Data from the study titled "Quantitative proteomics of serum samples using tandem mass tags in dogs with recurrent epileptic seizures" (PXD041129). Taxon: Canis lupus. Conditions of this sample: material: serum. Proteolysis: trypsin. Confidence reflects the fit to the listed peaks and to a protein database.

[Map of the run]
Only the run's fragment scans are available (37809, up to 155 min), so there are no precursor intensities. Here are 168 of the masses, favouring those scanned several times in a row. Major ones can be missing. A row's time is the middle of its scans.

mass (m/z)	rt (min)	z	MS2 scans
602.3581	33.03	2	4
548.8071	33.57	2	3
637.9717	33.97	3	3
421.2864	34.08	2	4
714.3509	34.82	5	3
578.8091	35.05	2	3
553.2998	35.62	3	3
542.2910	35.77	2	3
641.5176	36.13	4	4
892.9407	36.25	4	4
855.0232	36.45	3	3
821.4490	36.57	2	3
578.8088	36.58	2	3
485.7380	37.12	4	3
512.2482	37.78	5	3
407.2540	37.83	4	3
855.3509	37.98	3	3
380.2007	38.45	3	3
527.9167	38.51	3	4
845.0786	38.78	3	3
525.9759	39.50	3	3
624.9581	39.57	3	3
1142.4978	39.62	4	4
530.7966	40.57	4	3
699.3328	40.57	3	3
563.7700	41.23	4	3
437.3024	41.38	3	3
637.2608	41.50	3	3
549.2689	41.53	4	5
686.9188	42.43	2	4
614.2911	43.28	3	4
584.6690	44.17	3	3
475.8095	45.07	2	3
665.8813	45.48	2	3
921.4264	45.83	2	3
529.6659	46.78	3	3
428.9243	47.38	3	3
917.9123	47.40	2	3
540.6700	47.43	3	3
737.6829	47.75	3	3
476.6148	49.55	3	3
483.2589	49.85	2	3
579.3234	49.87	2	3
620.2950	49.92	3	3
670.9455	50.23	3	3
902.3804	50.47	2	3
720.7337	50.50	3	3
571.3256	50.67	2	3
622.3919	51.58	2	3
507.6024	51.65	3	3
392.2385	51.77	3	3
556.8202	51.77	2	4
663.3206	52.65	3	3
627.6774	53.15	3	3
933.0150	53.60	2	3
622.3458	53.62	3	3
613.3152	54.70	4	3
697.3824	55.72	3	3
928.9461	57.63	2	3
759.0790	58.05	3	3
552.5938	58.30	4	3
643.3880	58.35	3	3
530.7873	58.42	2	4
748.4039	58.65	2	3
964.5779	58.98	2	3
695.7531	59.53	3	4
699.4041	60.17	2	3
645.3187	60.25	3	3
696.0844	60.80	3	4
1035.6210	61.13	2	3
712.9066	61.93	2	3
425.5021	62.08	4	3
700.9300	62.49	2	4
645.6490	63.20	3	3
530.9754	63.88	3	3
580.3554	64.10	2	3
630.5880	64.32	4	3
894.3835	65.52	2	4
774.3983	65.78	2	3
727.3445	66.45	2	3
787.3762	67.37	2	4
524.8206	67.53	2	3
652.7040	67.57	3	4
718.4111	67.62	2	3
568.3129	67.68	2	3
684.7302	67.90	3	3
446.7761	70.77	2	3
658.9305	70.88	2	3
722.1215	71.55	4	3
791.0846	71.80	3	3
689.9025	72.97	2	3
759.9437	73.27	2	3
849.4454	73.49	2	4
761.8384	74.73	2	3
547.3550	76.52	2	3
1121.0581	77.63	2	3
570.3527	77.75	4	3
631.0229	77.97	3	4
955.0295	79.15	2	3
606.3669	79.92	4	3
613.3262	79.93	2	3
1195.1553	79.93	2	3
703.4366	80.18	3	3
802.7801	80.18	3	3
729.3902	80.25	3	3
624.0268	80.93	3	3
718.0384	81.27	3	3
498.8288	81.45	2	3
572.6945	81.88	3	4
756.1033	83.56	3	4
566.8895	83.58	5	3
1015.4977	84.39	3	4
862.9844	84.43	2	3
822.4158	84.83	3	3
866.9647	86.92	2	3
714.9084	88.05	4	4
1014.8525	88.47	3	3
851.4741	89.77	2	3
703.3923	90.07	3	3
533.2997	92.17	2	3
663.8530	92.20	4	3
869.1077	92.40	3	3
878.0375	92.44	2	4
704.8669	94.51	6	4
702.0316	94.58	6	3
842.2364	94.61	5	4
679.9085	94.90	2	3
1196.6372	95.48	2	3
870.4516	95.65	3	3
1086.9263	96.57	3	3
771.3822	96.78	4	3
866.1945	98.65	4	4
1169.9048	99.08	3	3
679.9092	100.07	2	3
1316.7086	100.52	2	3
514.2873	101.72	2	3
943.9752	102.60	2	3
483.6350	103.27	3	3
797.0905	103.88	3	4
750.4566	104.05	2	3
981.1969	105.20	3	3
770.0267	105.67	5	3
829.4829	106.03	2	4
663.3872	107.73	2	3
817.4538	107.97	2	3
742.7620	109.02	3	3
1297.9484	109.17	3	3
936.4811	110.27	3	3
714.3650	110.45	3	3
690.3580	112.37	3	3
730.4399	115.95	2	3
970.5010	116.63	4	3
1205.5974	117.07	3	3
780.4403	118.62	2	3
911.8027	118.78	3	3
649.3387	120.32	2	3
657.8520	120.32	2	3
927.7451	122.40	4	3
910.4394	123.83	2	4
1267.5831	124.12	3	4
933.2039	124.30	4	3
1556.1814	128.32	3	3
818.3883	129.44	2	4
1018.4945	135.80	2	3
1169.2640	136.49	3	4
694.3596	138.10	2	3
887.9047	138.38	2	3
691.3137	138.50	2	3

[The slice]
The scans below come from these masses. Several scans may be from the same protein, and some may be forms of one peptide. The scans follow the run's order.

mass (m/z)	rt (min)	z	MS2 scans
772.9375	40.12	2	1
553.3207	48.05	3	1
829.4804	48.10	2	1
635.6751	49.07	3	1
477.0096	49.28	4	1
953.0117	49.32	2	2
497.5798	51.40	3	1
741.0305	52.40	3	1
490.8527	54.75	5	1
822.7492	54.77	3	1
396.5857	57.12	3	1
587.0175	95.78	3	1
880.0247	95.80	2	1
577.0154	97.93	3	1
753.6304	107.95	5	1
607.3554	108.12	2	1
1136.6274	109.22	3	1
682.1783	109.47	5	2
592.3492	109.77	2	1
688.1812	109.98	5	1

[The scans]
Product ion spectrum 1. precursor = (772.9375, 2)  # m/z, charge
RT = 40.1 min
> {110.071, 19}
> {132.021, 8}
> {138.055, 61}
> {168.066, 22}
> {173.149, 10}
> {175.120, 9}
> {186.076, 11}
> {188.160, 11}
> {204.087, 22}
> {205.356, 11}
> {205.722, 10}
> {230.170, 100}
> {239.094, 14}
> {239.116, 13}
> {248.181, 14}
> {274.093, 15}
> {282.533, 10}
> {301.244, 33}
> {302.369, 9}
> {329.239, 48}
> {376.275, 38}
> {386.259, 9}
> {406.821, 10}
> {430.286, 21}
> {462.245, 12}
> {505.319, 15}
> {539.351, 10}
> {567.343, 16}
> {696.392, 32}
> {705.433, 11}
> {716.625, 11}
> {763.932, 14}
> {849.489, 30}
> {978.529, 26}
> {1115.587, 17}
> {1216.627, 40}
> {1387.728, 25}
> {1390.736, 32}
Shortlist:
1. (tmt)-VTHEGSTVEK(tmt) - high
Annotated peaks:
376.28: y_1
505.32: y_2
705.43: y_4
849.49: y_6
978.53: y_7
1115.59: y_8
1216.63: y_9
329.24: b_1
430.29: b_2
567.34: b_3
696.39: b_4
462.25: b_7-H2O++
301.24: a_1
539.35: a_3
763.93: p-H2O++
110.07: imm H
230.17: tag ion

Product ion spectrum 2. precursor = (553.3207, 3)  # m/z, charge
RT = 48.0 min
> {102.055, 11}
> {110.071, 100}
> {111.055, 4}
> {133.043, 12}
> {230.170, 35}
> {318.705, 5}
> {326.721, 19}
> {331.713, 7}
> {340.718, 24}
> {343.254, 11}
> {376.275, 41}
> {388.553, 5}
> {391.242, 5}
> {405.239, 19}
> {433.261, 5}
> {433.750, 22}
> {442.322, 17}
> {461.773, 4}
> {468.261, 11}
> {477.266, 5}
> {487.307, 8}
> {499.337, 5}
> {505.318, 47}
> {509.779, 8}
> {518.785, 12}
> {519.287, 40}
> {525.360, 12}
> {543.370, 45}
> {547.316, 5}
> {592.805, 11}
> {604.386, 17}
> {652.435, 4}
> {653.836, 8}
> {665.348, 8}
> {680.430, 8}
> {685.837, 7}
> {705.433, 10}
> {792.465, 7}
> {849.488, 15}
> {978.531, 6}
Compared with scan 1, the neutral mass is about 113.08 Da heavier. The peaks in common include scan 1's y_1, y_2, y_4, y_6 and y_7. Moved by the same mass: scan 1's b_1 to 442.32 (b_2 here), b_2 to 543.37 (b_3 here), b_3 to 680.43 (b_4 here).
Shortlist:
1. (tmt)-LVTHEGSTVEK(tmt) - high
Annotated peaks:
376.28: y_1
505.32: y_2
604.39: y_3
705.43: y_4
792.47: y_5
849.49: y_6
978.53: y_7
343.25: b_1
442.32: b_2
543.37: b_3
680.43: b_4
340.72: b_4++
405.24: b_5++
433.75: b_6++
477.27: b_7++
487.31: y_2-H2O
525.36: b_3-H2O
331.71: b_4-H2O++
468.26: b_7-H2O++
518.79: b_8-H2O++
652.44: a_4
547.32: p-H2O+++
102.06: imm E
110.07: imm H
230.17: tag ion

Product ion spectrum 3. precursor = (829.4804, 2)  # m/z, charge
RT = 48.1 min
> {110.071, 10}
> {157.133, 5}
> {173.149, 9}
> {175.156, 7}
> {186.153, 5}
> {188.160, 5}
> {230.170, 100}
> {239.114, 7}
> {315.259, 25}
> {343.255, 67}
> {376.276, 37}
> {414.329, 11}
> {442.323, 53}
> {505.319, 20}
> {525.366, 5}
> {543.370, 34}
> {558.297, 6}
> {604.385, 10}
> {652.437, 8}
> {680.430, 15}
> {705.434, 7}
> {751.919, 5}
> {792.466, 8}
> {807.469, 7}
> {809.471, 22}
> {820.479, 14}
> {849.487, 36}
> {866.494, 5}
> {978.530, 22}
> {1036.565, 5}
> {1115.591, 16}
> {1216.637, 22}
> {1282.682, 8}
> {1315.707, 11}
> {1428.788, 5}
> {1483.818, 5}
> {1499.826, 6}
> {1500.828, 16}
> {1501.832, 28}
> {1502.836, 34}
The same neutral mass as scan 2, in a different charge state and at about the same time. Shared peaks include that scan's b_4, y_1, y_2, y_3, y_4, y_5, y_6 and y_7.
Shortlist:
1. (tmt)-LVTHEGSTVEK(tmt) - high
Annotated peaks:
376.28: y_1
505.32: y_2
604.39: y_3
705.43: y_4
792.47: y_5
849.49: y_6
978.53: y_7
1115.59: y_8
558.30: y_8++
1216.64: y_9
1315.71: y_10
343.26: b_1
442.32: b_2
543.37: b_3
680.43: b_4
809.47: b_5
866.49: b_6
1282.68: b_10
1036.57: b_8-H2O
315.26: a_1
414.33: a_2
652.44: a_4
820.48: p-H2O++
239.11: int TH
110.07: imm H
230.17: tag ion

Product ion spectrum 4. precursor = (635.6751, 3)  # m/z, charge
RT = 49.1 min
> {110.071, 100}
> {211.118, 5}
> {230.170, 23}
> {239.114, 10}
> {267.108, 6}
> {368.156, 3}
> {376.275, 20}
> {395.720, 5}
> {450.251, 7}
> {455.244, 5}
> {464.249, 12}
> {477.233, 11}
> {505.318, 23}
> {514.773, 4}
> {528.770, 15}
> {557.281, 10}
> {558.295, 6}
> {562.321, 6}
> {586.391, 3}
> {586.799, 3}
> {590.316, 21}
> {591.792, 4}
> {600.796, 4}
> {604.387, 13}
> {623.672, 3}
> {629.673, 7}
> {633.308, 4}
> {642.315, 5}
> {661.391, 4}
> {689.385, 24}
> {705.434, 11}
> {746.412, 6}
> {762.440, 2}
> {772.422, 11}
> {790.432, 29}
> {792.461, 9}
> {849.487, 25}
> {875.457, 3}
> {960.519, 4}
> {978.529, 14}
Against scan 3, this peptide measures about 247.06 Da heavier. Shared peaks include scan 3's y_1, y_2, y_3, y_4, y_5, y_6, y_7 and y_8++. Shifted by that mass: that scan's b_1 to 590.32 (b_3 here), b_2 to 689.39 (b_4 here), b_3 to 790.43 (b_5 here).
Shortlist:
1. (tmt)-SC(cam)LVTHEGSTVEK(tmt) - high
Annotated peaks:
376.28: y_1
505.32: y_2
604.39: y_3
705.43: y_4
792.46: y_5
849.49: y_6
978.53: y_7
558.30: y_8++
477.23: b_2
590.32: b_3
689.39: b_4
790.43: b_5
464.25: b_6++
528.77: b_7++
557.28: b_8++
600.80: b_9++
960.52: y_7-H2O
772.42: b_5-H2O
455.24: b_6-H2O++
591.79: b_9-H2O++
642.32: b_10-H2O++
562.32: a_3
661.39: a_4
762.44: a_5
629.67: p-H2O+++
211.12: int TH-CO
239.11: int TH
267.11: int HE
368.16: int THE
110.07: imm H
230.17: tag ion

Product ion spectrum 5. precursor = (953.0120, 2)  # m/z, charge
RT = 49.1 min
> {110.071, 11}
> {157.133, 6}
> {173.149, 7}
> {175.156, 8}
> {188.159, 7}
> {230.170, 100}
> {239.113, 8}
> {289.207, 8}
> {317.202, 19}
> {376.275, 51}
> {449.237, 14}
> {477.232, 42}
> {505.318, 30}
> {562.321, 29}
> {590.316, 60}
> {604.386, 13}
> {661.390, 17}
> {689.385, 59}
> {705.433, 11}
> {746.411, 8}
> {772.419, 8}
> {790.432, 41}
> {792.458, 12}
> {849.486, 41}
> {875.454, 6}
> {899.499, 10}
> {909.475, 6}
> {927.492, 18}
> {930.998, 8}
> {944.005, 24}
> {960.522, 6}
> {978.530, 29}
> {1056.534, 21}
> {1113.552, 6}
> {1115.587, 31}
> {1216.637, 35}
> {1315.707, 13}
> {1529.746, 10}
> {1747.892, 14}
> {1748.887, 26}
Same neutral mass as scan 4, at another charge and at about the same time. The peaks in common include that scan's b_5, y_1, y_2, y_3, y_4, y_5, y_6 and y_7.
Shortlist:
1. (tmt)-SC(cam)LVTHEGSTVEK(tmt) - high
Annotated peaks:
376.28: y_1
505.32: y_2
604.39: y_3
705.43: y_4
792.46: y_5
849.49: y_6
978.53: y_7
1115.59: y_8
1216.64: y_9
1315.71: y_10
317.20: b_1
477.23: b_2
590.32: b_3
689.39: b_4
790.43: b_5
927.49: b_6
1056.53: b_7
1113.55: b_8
1529.75: b_12
960.52: y_7-H2O
772.42: b_5-H2O
909.48: b_6-H2O
289.21: a_1
449.24: a_2
562.32: a_3
661.39: a_4
899.50: a_6
944.01: p-H2O++
239.11: int TH
110.07: imm H
230.17: tag ion

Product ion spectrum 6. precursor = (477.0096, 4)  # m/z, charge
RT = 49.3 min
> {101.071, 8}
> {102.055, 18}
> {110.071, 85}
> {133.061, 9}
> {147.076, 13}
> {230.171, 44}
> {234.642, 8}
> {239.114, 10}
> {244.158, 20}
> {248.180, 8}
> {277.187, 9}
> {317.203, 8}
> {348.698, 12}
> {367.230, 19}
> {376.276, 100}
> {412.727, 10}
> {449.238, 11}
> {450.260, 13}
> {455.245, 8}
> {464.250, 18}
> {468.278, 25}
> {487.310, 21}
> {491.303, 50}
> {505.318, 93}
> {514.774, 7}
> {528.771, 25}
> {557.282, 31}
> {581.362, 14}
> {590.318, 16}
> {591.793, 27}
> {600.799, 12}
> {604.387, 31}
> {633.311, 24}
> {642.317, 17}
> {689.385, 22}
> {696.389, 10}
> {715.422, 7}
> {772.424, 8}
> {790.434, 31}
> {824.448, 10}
The same neutral mass as scan 5, in a different charge state and at about the same time. Shared peaks include that scan's b_1, b_3, b_4, b_5, y_1, y_2 and y_3.
Shortlist:
1. (tmt)-SC(cam)LVTHEGSTVEK(tmt) - high
Annotated peaks:
376.28: y_1
505.32: y_2
604.39: y_3
317.20: b_1
590.32: b_3
689.39: b_4
790.43: b_5
464.25: b_6++
528.77: b_7++
557.28: b_8++
600.80: b_9++
487.31: y_2-H2O
244.16: y_2-H2O++
772.42: b_5-H2O
455.25: b_6-H2O++
591.79: b_9-H2O++
642.32: b_10-H2O++
449.24: a_2
239.11: int TH
102.06: imm E
110.07: imm H
230.17: tag ion

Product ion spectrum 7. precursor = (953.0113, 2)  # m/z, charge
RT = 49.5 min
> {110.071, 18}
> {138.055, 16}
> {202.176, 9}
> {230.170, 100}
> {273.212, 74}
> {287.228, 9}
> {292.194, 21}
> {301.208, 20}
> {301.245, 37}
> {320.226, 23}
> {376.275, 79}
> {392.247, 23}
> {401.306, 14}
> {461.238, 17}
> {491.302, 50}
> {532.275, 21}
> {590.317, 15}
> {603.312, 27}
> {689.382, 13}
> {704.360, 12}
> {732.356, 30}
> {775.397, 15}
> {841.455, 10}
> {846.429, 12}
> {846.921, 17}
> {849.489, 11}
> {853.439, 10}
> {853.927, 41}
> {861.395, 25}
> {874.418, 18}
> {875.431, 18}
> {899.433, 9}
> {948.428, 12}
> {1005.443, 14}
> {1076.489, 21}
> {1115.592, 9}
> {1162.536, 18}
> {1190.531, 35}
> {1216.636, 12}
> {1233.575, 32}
Same neutral mass as scan 6, at another charge and at about the same time. Shared peaks include that scan's b_3, b_4 and y_1.
Shortlist:
1. (tmt)-SC(cam)LVTHEGSTVEK(tmt) - fairly high
Annotated peaks:
376.28: y_1
849.49: y_6
1115.59: y_8
1216.64: y_9
590.32: b_3
689.38: b_4
110.07: imm H
230.17: tag ion

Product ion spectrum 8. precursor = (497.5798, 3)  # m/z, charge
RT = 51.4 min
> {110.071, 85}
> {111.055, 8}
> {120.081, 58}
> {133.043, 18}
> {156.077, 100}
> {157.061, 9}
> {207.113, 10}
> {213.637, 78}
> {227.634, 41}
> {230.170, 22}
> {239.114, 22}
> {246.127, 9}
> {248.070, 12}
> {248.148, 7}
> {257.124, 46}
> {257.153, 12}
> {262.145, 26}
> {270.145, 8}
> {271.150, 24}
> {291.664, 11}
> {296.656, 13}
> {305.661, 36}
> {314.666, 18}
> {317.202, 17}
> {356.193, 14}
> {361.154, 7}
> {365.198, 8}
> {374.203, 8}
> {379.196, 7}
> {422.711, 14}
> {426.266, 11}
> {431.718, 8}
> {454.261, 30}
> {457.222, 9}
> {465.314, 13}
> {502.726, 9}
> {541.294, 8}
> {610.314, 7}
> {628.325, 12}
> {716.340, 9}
Shortlist:
1. (tmt)-SHSSFSC(cam)LVTH - high
Annotated peaks:
156.08: y_1
257.12: y_2
356.19: y_3
716.34: y_6
317.20: b_1
454.26: b_2
227.63: b_2++
541.29: b_3
271.15: b_3++
628.33: b_4
314.67: b_4++
431.72: b_6++
239.11: y_2-H2O
262.15: b_3-H2O++
610.31: b_4-H2O
305.66: b_4-H2O++
379.20: b_5-H2O++
422.71: b_6-H2O++
502.73: b_7-H2O++
426.27: a_2
248.07: int SC(cam)
361.15: int SC(cam)L
110.07: imm H
120.08: imm F
133.04: imm C(cam)
230.17: tag ion

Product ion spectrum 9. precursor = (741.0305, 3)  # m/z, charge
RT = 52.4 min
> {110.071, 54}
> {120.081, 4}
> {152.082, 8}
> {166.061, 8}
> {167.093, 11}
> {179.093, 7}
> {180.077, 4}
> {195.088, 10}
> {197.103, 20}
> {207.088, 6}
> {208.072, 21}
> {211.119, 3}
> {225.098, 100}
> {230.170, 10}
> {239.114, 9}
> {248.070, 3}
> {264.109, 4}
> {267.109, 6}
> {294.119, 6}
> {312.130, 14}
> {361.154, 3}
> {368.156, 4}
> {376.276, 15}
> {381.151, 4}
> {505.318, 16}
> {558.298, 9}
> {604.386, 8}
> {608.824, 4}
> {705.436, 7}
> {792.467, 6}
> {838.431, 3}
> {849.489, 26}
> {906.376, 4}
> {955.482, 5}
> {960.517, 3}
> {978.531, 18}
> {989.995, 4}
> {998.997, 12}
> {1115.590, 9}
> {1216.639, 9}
Compared with scan 5, the neutral mass is about 316.06 Da heavier. Shared peaks include that scan's y_2, y_3, y_4, y_5, y_6, y_7, y_8 and y_9. Moved by the same mass: scan 5's b_3 to 906.38 (b_8 here).
Shortlist:
1. SHSSFSC(cam)LVTHEGSTVEK(tmt) - high
Annotated peaks:
376.28: y_1
505.32: y_2
604.39: y_3
705.44: y_4
792.47: y_5
849.49: y_6
978.53: y_7
1115.59: y_8
558.30: y_8++
1216.64: y_9
608.82: y_9++
838.43: y_13++
955.48: y_15++
999.00: y_16++
225.10: b_2
312.13: b_3
906.38: b_8
960.52: y_7-H2O
990.00: y_16-H2O++
207.09: b_2-H2O
294.12: b_3-H2O
381.15: b_4-H2O
197.10: a_2
211.12: int TH-CO
239.11: int TH
248.07: int SC(cam)
267.11: int HE
361.15: int SC(cam)L
368.16: int THE
110.07: imm H
120.08: imm F
230.17: tag ion

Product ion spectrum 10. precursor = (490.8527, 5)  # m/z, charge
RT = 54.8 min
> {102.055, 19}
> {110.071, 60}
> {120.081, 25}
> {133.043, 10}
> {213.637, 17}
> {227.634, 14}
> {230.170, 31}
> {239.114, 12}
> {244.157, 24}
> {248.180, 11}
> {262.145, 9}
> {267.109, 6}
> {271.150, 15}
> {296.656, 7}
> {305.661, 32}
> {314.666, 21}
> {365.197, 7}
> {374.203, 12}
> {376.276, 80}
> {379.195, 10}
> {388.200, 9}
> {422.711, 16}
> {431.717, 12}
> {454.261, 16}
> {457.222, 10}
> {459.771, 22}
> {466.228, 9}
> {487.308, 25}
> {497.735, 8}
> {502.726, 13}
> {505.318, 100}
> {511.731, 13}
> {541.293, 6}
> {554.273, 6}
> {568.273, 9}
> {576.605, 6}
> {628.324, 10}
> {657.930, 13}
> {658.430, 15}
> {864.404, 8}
Relative to scan 9, the neutral mass is about 229.16 Da heavier. Shared peaks include that scan's y_1 and y_2. Moved by the same mass: that scan's b_2 to 454.26, b_3 to 541.29.
Shortlist:
1. (tmt)-SHSSFSC(cam)LVTHEGSTVEK(tmt) - high
Annotated peaks:
376.28: y_1
505.32: y_2
454.26: b_2
227.63: b_2++
541.29: b_3
271.15: b_3++
628.32: b_4
314.67: b_4++
388.20: b_5++
431.72: b_6++
511.73: b_7++
568.27: b_8++
487.31: y_2-H2O
244.16: y_2-H2O++
262.15: b_3-H2O++
305.66: b_4-H2O++
379.20: b_5-H2O++
422.71: b_6-H2O++
502.73: b_7-H2O++
864.40: b_14-H2O++
239.11: int TH
267.11: int HE
102.06: imm E
110.07: imm H
120.08: imm F
133.04: imm C(cam)
230.17: tag ion

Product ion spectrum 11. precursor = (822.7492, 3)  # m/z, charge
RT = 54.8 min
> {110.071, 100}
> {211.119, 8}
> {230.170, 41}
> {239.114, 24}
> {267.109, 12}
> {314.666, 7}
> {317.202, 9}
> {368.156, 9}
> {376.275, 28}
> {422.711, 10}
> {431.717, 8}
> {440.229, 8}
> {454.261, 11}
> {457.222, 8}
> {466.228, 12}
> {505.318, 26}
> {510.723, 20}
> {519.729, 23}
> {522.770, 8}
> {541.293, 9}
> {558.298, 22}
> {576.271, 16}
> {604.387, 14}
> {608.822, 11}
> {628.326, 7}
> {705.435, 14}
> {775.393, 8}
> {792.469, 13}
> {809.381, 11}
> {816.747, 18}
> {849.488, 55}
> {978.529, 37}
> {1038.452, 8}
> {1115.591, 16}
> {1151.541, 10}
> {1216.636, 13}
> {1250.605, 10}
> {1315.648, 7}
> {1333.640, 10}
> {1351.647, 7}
Shortlist: no confident match

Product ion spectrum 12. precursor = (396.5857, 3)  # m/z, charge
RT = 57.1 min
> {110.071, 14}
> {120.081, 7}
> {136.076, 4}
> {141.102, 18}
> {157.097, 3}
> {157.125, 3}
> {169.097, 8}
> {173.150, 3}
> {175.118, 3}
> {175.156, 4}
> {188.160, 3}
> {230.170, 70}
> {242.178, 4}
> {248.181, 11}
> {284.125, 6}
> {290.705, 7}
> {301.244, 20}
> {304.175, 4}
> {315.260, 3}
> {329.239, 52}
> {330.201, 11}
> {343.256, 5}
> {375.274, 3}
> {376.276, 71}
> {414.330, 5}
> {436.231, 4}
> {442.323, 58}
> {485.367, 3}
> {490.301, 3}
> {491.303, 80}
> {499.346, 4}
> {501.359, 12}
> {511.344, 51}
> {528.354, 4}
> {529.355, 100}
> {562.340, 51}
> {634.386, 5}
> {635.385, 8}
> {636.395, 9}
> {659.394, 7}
Shortlist:
1. (tmt)-VLSPADK(tmt) - high
Annotated peaks:
376.28: y_1
491.30: y_2
562.34: y_3
659.39: y_4
330.20: y_4++
329.24: b_1
442.32: b_2
529.36: b_3
511.34: b_3-H2O
301.24: a_1
414.33: a_2
501.36: a_3
141.10: int PA-CO
169.10: int PA
284.13: int PAD
230.17: tag ion

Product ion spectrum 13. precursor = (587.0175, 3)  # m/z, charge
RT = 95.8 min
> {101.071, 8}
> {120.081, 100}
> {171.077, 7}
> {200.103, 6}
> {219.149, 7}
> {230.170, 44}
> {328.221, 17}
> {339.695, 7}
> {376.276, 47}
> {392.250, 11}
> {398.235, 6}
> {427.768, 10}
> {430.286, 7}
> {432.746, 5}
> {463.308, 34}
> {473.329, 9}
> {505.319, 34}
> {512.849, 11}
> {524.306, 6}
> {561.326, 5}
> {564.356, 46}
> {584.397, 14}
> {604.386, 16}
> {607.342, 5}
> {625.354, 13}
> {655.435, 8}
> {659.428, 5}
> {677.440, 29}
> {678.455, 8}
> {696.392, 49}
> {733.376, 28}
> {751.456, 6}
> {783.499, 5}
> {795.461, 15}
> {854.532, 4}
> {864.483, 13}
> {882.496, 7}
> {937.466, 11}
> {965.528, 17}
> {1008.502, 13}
Shortlist:
1. (tmt)-FFTAVSTVLTSK(tmt) - high
Annotated peaks:
376.28: y_1
463.31: y_2
564.36: y_3
677.44: y_4
524.31: b_2
625.35: b_3
696.39: b_4
795.46: b_5
882.50: b_6
659.43: y_4-H2O
607.34: b_3-H2O
864.48: b_6-H2O
965.53: b_7-H2O
120.08: imm F
230.17: tag ion
Likely also present: (tmt)-TVMGDFGAFVEK(tmt), charge 3, m/z 586.99; its peaks: b_2 430.29, y_2 505.32, b_3 561.33, y_3 604.39, b_5 733.38, y_4 751.46, b_7 937.47, b_8 1008.50

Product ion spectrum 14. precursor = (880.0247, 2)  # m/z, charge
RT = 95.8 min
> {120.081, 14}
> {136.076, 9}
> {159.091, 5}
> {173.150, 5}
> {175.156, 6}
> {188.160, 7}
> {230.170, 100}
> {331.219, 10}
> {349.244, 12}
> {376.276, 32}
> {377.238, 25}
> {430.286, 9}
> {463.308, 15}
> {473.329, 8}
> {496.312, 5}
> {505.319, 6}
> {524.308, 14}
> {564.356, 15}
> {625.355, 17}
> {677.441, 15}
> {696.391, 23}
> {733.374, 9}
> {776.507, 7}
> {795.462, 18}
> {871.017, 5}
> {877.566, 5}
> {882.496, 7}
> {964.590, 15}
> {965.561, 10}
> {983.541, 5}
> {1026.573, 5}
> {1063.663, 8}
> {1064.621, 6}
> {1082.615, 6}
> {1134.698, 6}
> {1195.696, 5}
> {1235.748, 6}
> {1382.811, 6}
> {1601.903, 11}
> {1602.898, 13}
The same neutral mass as scan 13, at another charge and at about the same time. The peaks in common include that scan's b_3, b_4, b_5, b_6, y_1, y_2, y_3 and y_4.
Shortlist:
1. (tmt)-FFTAVSTVLTSK(tmt) - high
Annotated peaks:
376.28: y_1
463.31: y_2
564.36: y_3
677.44: y_4
776.51: y_5
877.57: y_6
964.59: y_7
1063.66: y_8
1134.70: y_9
1235.75: y_10
1382.81: y_11
377.24: b_1
524.31: b_2
625.36: b_3
696.39: b_4
795.46: b_5
882.50: b_6
983.54: b_7
1082.62: b_8
1195.70: b_9
349.24: a_1
496.31: a_2
871.02: p-H2O++
120.08: imm F
230.17: tag ion

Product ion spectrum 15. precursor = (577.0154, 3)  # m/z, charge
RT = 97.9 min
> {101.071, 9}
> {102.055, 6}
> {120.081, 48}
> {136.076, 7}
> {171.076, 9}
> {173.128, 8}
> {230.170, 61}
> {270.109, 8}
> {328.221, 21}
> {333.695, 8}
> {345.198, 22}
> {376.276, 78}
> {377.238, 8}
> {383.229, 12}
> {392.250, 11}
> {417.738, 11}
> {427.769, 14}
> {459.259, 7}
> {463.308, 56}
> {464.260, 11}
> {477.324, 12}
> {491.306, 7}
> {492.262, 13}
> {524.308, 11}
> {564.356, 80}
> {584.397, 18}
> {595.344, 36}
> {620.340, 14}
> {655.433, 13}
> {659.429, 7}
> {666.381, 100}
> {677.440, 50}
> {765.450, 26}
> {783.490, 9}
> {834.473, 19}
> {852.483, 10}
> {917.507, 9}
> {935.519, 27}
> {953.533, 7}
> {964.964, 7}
Shortlist:
1. (tmt)-FFAAVSTVLTSK(tmt) - high
Annotated peaks:
376.28: y_1
463.31: y_2
564.36: y_3
677.44: y_4
377.24: b_1
524.31: b_2
595.34: b_3
666.38: b_4
765.45: b_5
852.48: b_6
953.53: b_7
659.43: y_4-H2O
834.47: b_6-H2O
935.52: b_7-H2O
120.08: imm F
230.17: tag ion

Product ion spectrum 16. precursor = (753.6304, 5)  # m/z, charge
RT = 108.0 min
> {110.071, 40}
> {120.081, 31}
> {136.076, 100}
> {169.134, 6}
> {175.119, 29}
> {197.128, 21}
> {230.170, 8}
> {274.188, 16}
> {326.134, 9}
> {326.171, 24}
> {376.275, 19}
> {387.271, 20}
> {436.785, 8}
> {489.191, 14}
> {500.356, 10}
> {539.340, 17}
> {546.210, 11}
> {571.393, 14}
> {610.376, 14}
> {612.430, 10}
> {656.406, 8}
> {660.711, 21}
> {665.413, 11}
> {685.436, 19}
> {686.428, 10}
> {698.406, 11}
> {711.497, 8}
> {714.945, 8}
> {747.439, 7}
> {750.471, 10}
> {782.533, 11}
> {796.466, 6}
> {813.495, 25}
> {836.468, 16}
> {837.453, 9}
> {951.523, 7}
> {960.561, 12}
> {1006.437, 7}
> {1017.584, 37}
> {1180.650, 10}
Shortlist:
1. (tmt)-K(tmt)VADALTTAVAHLDDLPGALSALSDLHAYK(tmt) - fairly high
Annotated peaks:
376.28: y_1
539.34: y_2
610.38: y_3
747.44: y_4
836.47: y_14++
436.79: b_4++
665.41: b_9++
714.95: b_10++
750.47: b_11++
660.71: b_15+++
698.41: b_16+++
656.41: b_9-H2O++
326.17: int DLP
110.07: imm H
136.08: imm Y
230.17: tag ion

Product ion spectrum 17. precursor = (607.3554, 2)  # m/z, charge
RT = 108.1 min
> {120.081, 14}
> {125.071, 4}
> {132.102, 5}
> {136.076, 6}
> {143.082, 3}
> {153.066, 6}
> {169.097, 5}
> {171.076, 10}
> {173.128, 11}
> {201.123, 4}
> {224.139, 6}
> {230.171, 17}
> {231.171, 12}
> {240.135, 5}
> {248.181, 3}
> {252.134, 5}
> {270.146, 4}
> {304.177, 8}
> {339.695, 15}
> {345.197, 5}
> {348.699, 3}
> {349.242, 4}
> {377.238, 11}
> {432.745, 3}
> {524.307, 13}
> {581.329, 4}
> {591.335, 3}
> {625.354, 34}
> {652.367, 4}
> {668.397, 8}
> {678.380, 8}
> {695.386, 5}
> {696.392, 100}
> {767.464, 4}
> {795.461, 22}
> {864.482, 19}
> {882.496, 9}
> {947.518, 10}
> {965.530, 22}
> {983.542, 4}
Against scan 13, this peptide measures about 545.33 Da lighter. Shared peaks include that scan's b_2, b_3, b_4, b_5 and b_6. Moved by the same mass: that scan's y_4 to 132.10 (y_1 here).
Shortlist:
1. (tmt)-FFTAVSTVL - high
Annotated peaks:
132.10: y_1
231.17: y_2
377.24: b_1
524.31: b_2
625.35: b_3
696.39: b_4
795.46: b_5
882.50: b_6
983.54: b_7
678.38: b_4-H2O
864.48: b_6-H2O
965.53: b_7-H2O
349.24: a_1
668.40: a_4
767.46: a_5
173.13: int TV-CO
201.12: int TV
120.08: imm F
230.17: tag ion

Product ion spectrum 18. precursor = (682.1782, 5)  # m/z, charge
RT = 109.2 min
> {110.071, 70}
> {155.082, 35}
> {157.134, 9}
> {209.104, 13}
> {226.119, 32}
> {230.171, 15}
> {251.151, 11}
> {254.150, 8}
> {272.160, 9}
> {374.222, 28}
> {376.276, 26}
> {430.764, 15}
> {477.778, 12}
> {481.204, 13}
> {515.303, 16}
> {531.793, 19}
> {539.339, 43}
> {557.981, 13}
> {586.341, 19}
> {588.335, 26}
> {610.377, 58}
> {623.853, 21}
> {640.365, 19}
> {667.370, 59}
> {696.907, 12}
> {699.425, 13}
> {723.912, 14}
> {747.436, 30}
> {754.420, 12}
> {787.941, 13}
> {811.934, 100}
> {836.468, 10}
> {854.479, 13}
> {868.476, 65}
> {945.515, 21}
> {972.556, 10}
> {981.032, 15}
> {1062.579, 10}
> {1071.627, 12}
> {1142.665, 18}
Against scan 16, the neutral mass is about 357.26 Da lighter. Recurring here: scan 16's y_1, y_2, y_3, y_4 and y_14++.
Shortlist:
1. (tmt)-VADALTTAVAHLDDLPGALSALSDLHAYK(tmt) - high
Annotated peaks:
376.28: y_1
539.34: y_2
610.38: y_3
747.44: y_4
374.22: y_4++
430.76: y_5++
1062.58: y_7
531.79: y_7++
588.34: y_8++
623.85: y_9++
667.37: y_10++
723.91: y_11++
787.94: y_13++
836.47: y_14++
557.98: y_14+++
515.30: b_3
586.34: b_4
699.43: b_5
972.56: b_8
1071.63: b_9
1142.67: b_10
640.37: b_11++
696.91: b_12++
754.42: b_13++
811.93: b_14++
868.48: b_15++
945.52: b_17++
981.03: b_18++
155.08: int PG
209.10: int AH
226.12: int PGA
251.15: int HL
254.15: int TAV-H2O
272.16: int TAV
481.20: int HLDD
110.07: imm H
230.17: tag ion

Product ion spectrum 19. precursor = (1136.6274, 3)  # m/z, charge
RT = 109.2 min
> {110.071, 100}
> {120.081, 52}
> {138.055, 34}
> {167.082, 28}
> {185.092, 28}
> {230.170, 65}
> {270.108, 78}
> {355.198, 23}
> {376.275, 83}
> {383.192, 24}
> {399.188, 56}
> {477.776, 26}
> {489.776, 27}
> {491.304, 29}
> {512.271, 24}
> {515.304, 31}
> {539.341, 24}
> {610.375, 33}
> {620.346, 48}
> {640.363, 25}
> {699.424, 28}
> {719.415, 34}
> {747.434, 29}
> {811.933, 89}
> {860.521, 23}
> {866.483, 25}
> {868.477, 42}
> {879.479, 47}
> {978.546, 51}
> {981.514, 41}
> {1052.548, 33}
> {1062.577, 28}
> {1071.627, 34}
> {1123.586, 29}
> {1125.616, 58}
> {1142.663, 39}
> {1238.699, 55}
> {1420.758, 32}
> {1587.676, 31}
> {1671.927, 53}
Shortlist:
1. (tmt)-VADALTTAVAHLDDLPGALSALSDLHAYK(tmt) as its M+1 isotope - fairly high
Annotated peaks:
376.28: y_1
539.34: y_2
610.38: y_3
747.43: y_4
860.52: y_5
1062.58: y_7
1671.93: y_14
515.30: b_3
699.42: b_5
1071.63: b_9
1142.66: b_10
640.36: b_11++
811.93: b_14++
868.48: b_15++
383.19: int DLPG
110.07: imm H
230.17: tag ion

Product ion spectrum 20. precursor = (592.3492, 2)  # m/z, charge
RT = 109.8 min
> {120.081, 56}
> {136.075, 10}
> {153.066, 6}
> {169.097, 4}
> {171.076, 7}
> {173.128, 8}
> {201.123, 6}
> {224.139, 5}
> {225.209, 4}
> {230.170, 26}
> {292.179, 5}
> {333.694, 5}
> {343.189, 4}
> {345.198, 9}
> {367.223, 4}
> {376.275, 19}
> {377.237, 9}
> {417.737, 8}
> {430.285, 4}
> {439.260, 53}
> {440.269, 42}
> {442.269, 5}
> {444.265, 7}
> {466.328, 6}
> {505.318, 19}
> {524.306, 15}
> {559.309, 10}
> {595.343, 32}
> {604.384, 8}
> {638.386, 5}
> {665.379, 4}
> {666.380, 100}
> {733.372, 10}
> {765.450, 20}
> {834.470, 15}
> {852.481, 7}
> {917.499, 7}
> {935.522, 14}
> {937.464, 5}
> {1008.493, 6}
Relative to scan 15, this peptide measures about 545.34 Da lighter. Shared peaks include scan 15's b_1, b_2, b_3, b_4, b_5 and b_6.
Shortlist:
1. (tmt)-FFAAVSTVL - high
Annotated peaks:
377.24: b_1
524.31: b_2
595.34: b_3
666.38: b_4
765.45: b_5
852.48: b_6
834.47: b_6-H2O
935.52: b_7-H2O
638.39: a_4
173.13: int TV-CO
201.12: int TV
120.08: imm F
230.17: tag ion

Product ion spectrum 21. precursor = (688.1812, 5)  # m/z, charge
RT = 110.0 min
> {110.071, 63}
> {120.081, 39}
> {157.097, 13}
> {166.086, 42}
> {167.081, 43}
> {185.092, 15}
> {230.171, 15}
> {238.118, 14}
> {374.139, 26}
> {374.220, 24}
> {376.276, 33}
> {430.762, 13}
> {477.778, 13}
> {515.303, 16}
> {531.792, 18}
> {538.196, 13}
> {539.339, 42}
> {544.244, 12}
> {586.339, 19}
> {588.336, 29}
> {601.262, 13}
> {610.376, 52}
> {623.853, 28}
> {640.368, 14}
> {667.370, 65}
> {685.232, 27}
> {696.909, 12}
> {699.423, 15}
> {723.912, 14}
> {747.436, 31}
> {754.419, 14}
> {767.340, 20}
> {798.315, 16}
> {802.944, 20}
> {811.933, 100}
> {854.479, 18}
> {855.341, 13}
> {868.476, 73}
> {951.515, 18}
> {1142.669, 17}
Shortlist:
1. (tmt)-VADALTTAVAHLDDLPSALSALSDLHAYK(tmt) - high
Annotated peaks:
376.28: y_1
539.34: y_2
610.38: y_3
747.44: y_4
374.22: y_4++
430.76: y_5++
531.79: y_7++
588.34: y_8++
623.85: y_9++
667.37: y_10++
723.91: y_11++
802.94: y_13++
515.30: b_3
586.34: b_4
699.42: b_5
1142.67: b_10
640.37: b_11++
696.91: b_12++
754.42: b_13++
811.93: b_14++
868.48: b_15++
951.52: b_17-H2O++
157.10: int PS-CO
167.08: int PS-H2O
185.09: int PS
110.07: imm H
230.17: tag ion

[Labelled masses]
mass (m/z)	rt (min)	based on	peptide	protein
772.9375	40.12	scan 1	(tmt)-VTHEGSTVEK(tmt)	Ig-like domain-containing protein (A0A8C0P0U2)
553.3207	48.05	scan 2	(tmt)-LVTHEGSTVEK(tmt)	Ig-like domain-containing protein (A0A8C0P0U2)
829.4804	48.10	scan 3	(tmt)-LVTHEGSTVEK(tmt)	Ig-like domain-containing protein (A0A8C0P0U2)
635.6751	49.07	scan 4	(tmt)-SC(cam)LVTHEGSTVEK(tmt)	Ig-like domain-containing protein (A0A8C0P0U2)
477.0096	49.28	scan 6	(tmt)-SC(cam)LVTHEGSTVEK(tmt)	Ig-like domain-containing protein (A0A8C0P0U2)
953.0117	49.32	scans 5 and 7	(tmt)-SC(cam)LVTHEGSTVEK(tmt)	Ig-like domain-containing protein (A0A8C0P0U2)
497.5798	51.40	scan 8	(tmt)-SHSSFSC(cam)LVTH	Ig-like domain-containing protein (A0A8C0P0U2)
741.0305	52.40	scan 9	SHSSFSC(cam)LVTHEGSTVEK(tmt)	Ig-like domain-containing protein (A0A8C0P0U2)
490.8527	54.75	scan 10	(tmt)-SHSSFSC(cam)LVTHEGSTVEK(tmt)	Ig-like domain-containing protein (A0A8C0P0U2)
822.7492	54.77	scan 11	unknown	-
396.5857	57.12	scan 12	(tmt)-VLSPADK(tmt)	HBA (or a close relative)
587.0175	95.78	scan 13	(tmt)-FFTAVSTVLTSK(tmt)	a variant or close relative of HBA
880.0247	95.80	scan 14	(tmt)-FFTAVSTVLTSK(tmt)	a variant or close relative of HBA
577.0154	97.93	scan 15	(tmt)-FFAAVSTVLTSK(tmt)	HBA (or a close relative)
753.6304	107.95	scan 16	(tmt)-K(tmt)VADALTTAVAHLDDLPGALSALSDLHAYK(tmt)	HBA (or a close relative)
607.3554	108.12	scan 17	(tmt)-FFTAVSTVL	a variant or close relative of HBA
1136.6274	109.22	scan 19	(tmt)-VADALTTAVAHLDDLPGALSALSDLHAYK(tmt) as its M+1 isotope	HBA (or a close relative)
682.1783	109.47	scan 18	(tmt)-VADALTTAVAHLDDLPGALSALSDLHAYK(tmt)	HBA (or a close relative)
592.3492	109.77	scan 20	(tmt)-FFAAVSTVL	HBA (or a close relative)
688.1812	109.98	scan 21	(tmt)-VADALTTAVAHLDDLPSALSALSDLHAYK(tmt)	a variant or close relative of HBA

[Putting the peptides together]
- Scans 1, 2, 3, 4, 5, 6, 7, 8, 9 and 10: 5 peptides of Ig-like domain-containing protein (A0A8C0P0U2). These scans cover residues 202-219 of its 227 residues.
- Scans 12, 13, 14, 15, 16, 17, 18, 19, 20 and 21: 8 peptides of Hemoglobin subunit alpha (HBA, P60529) or of its close relatives.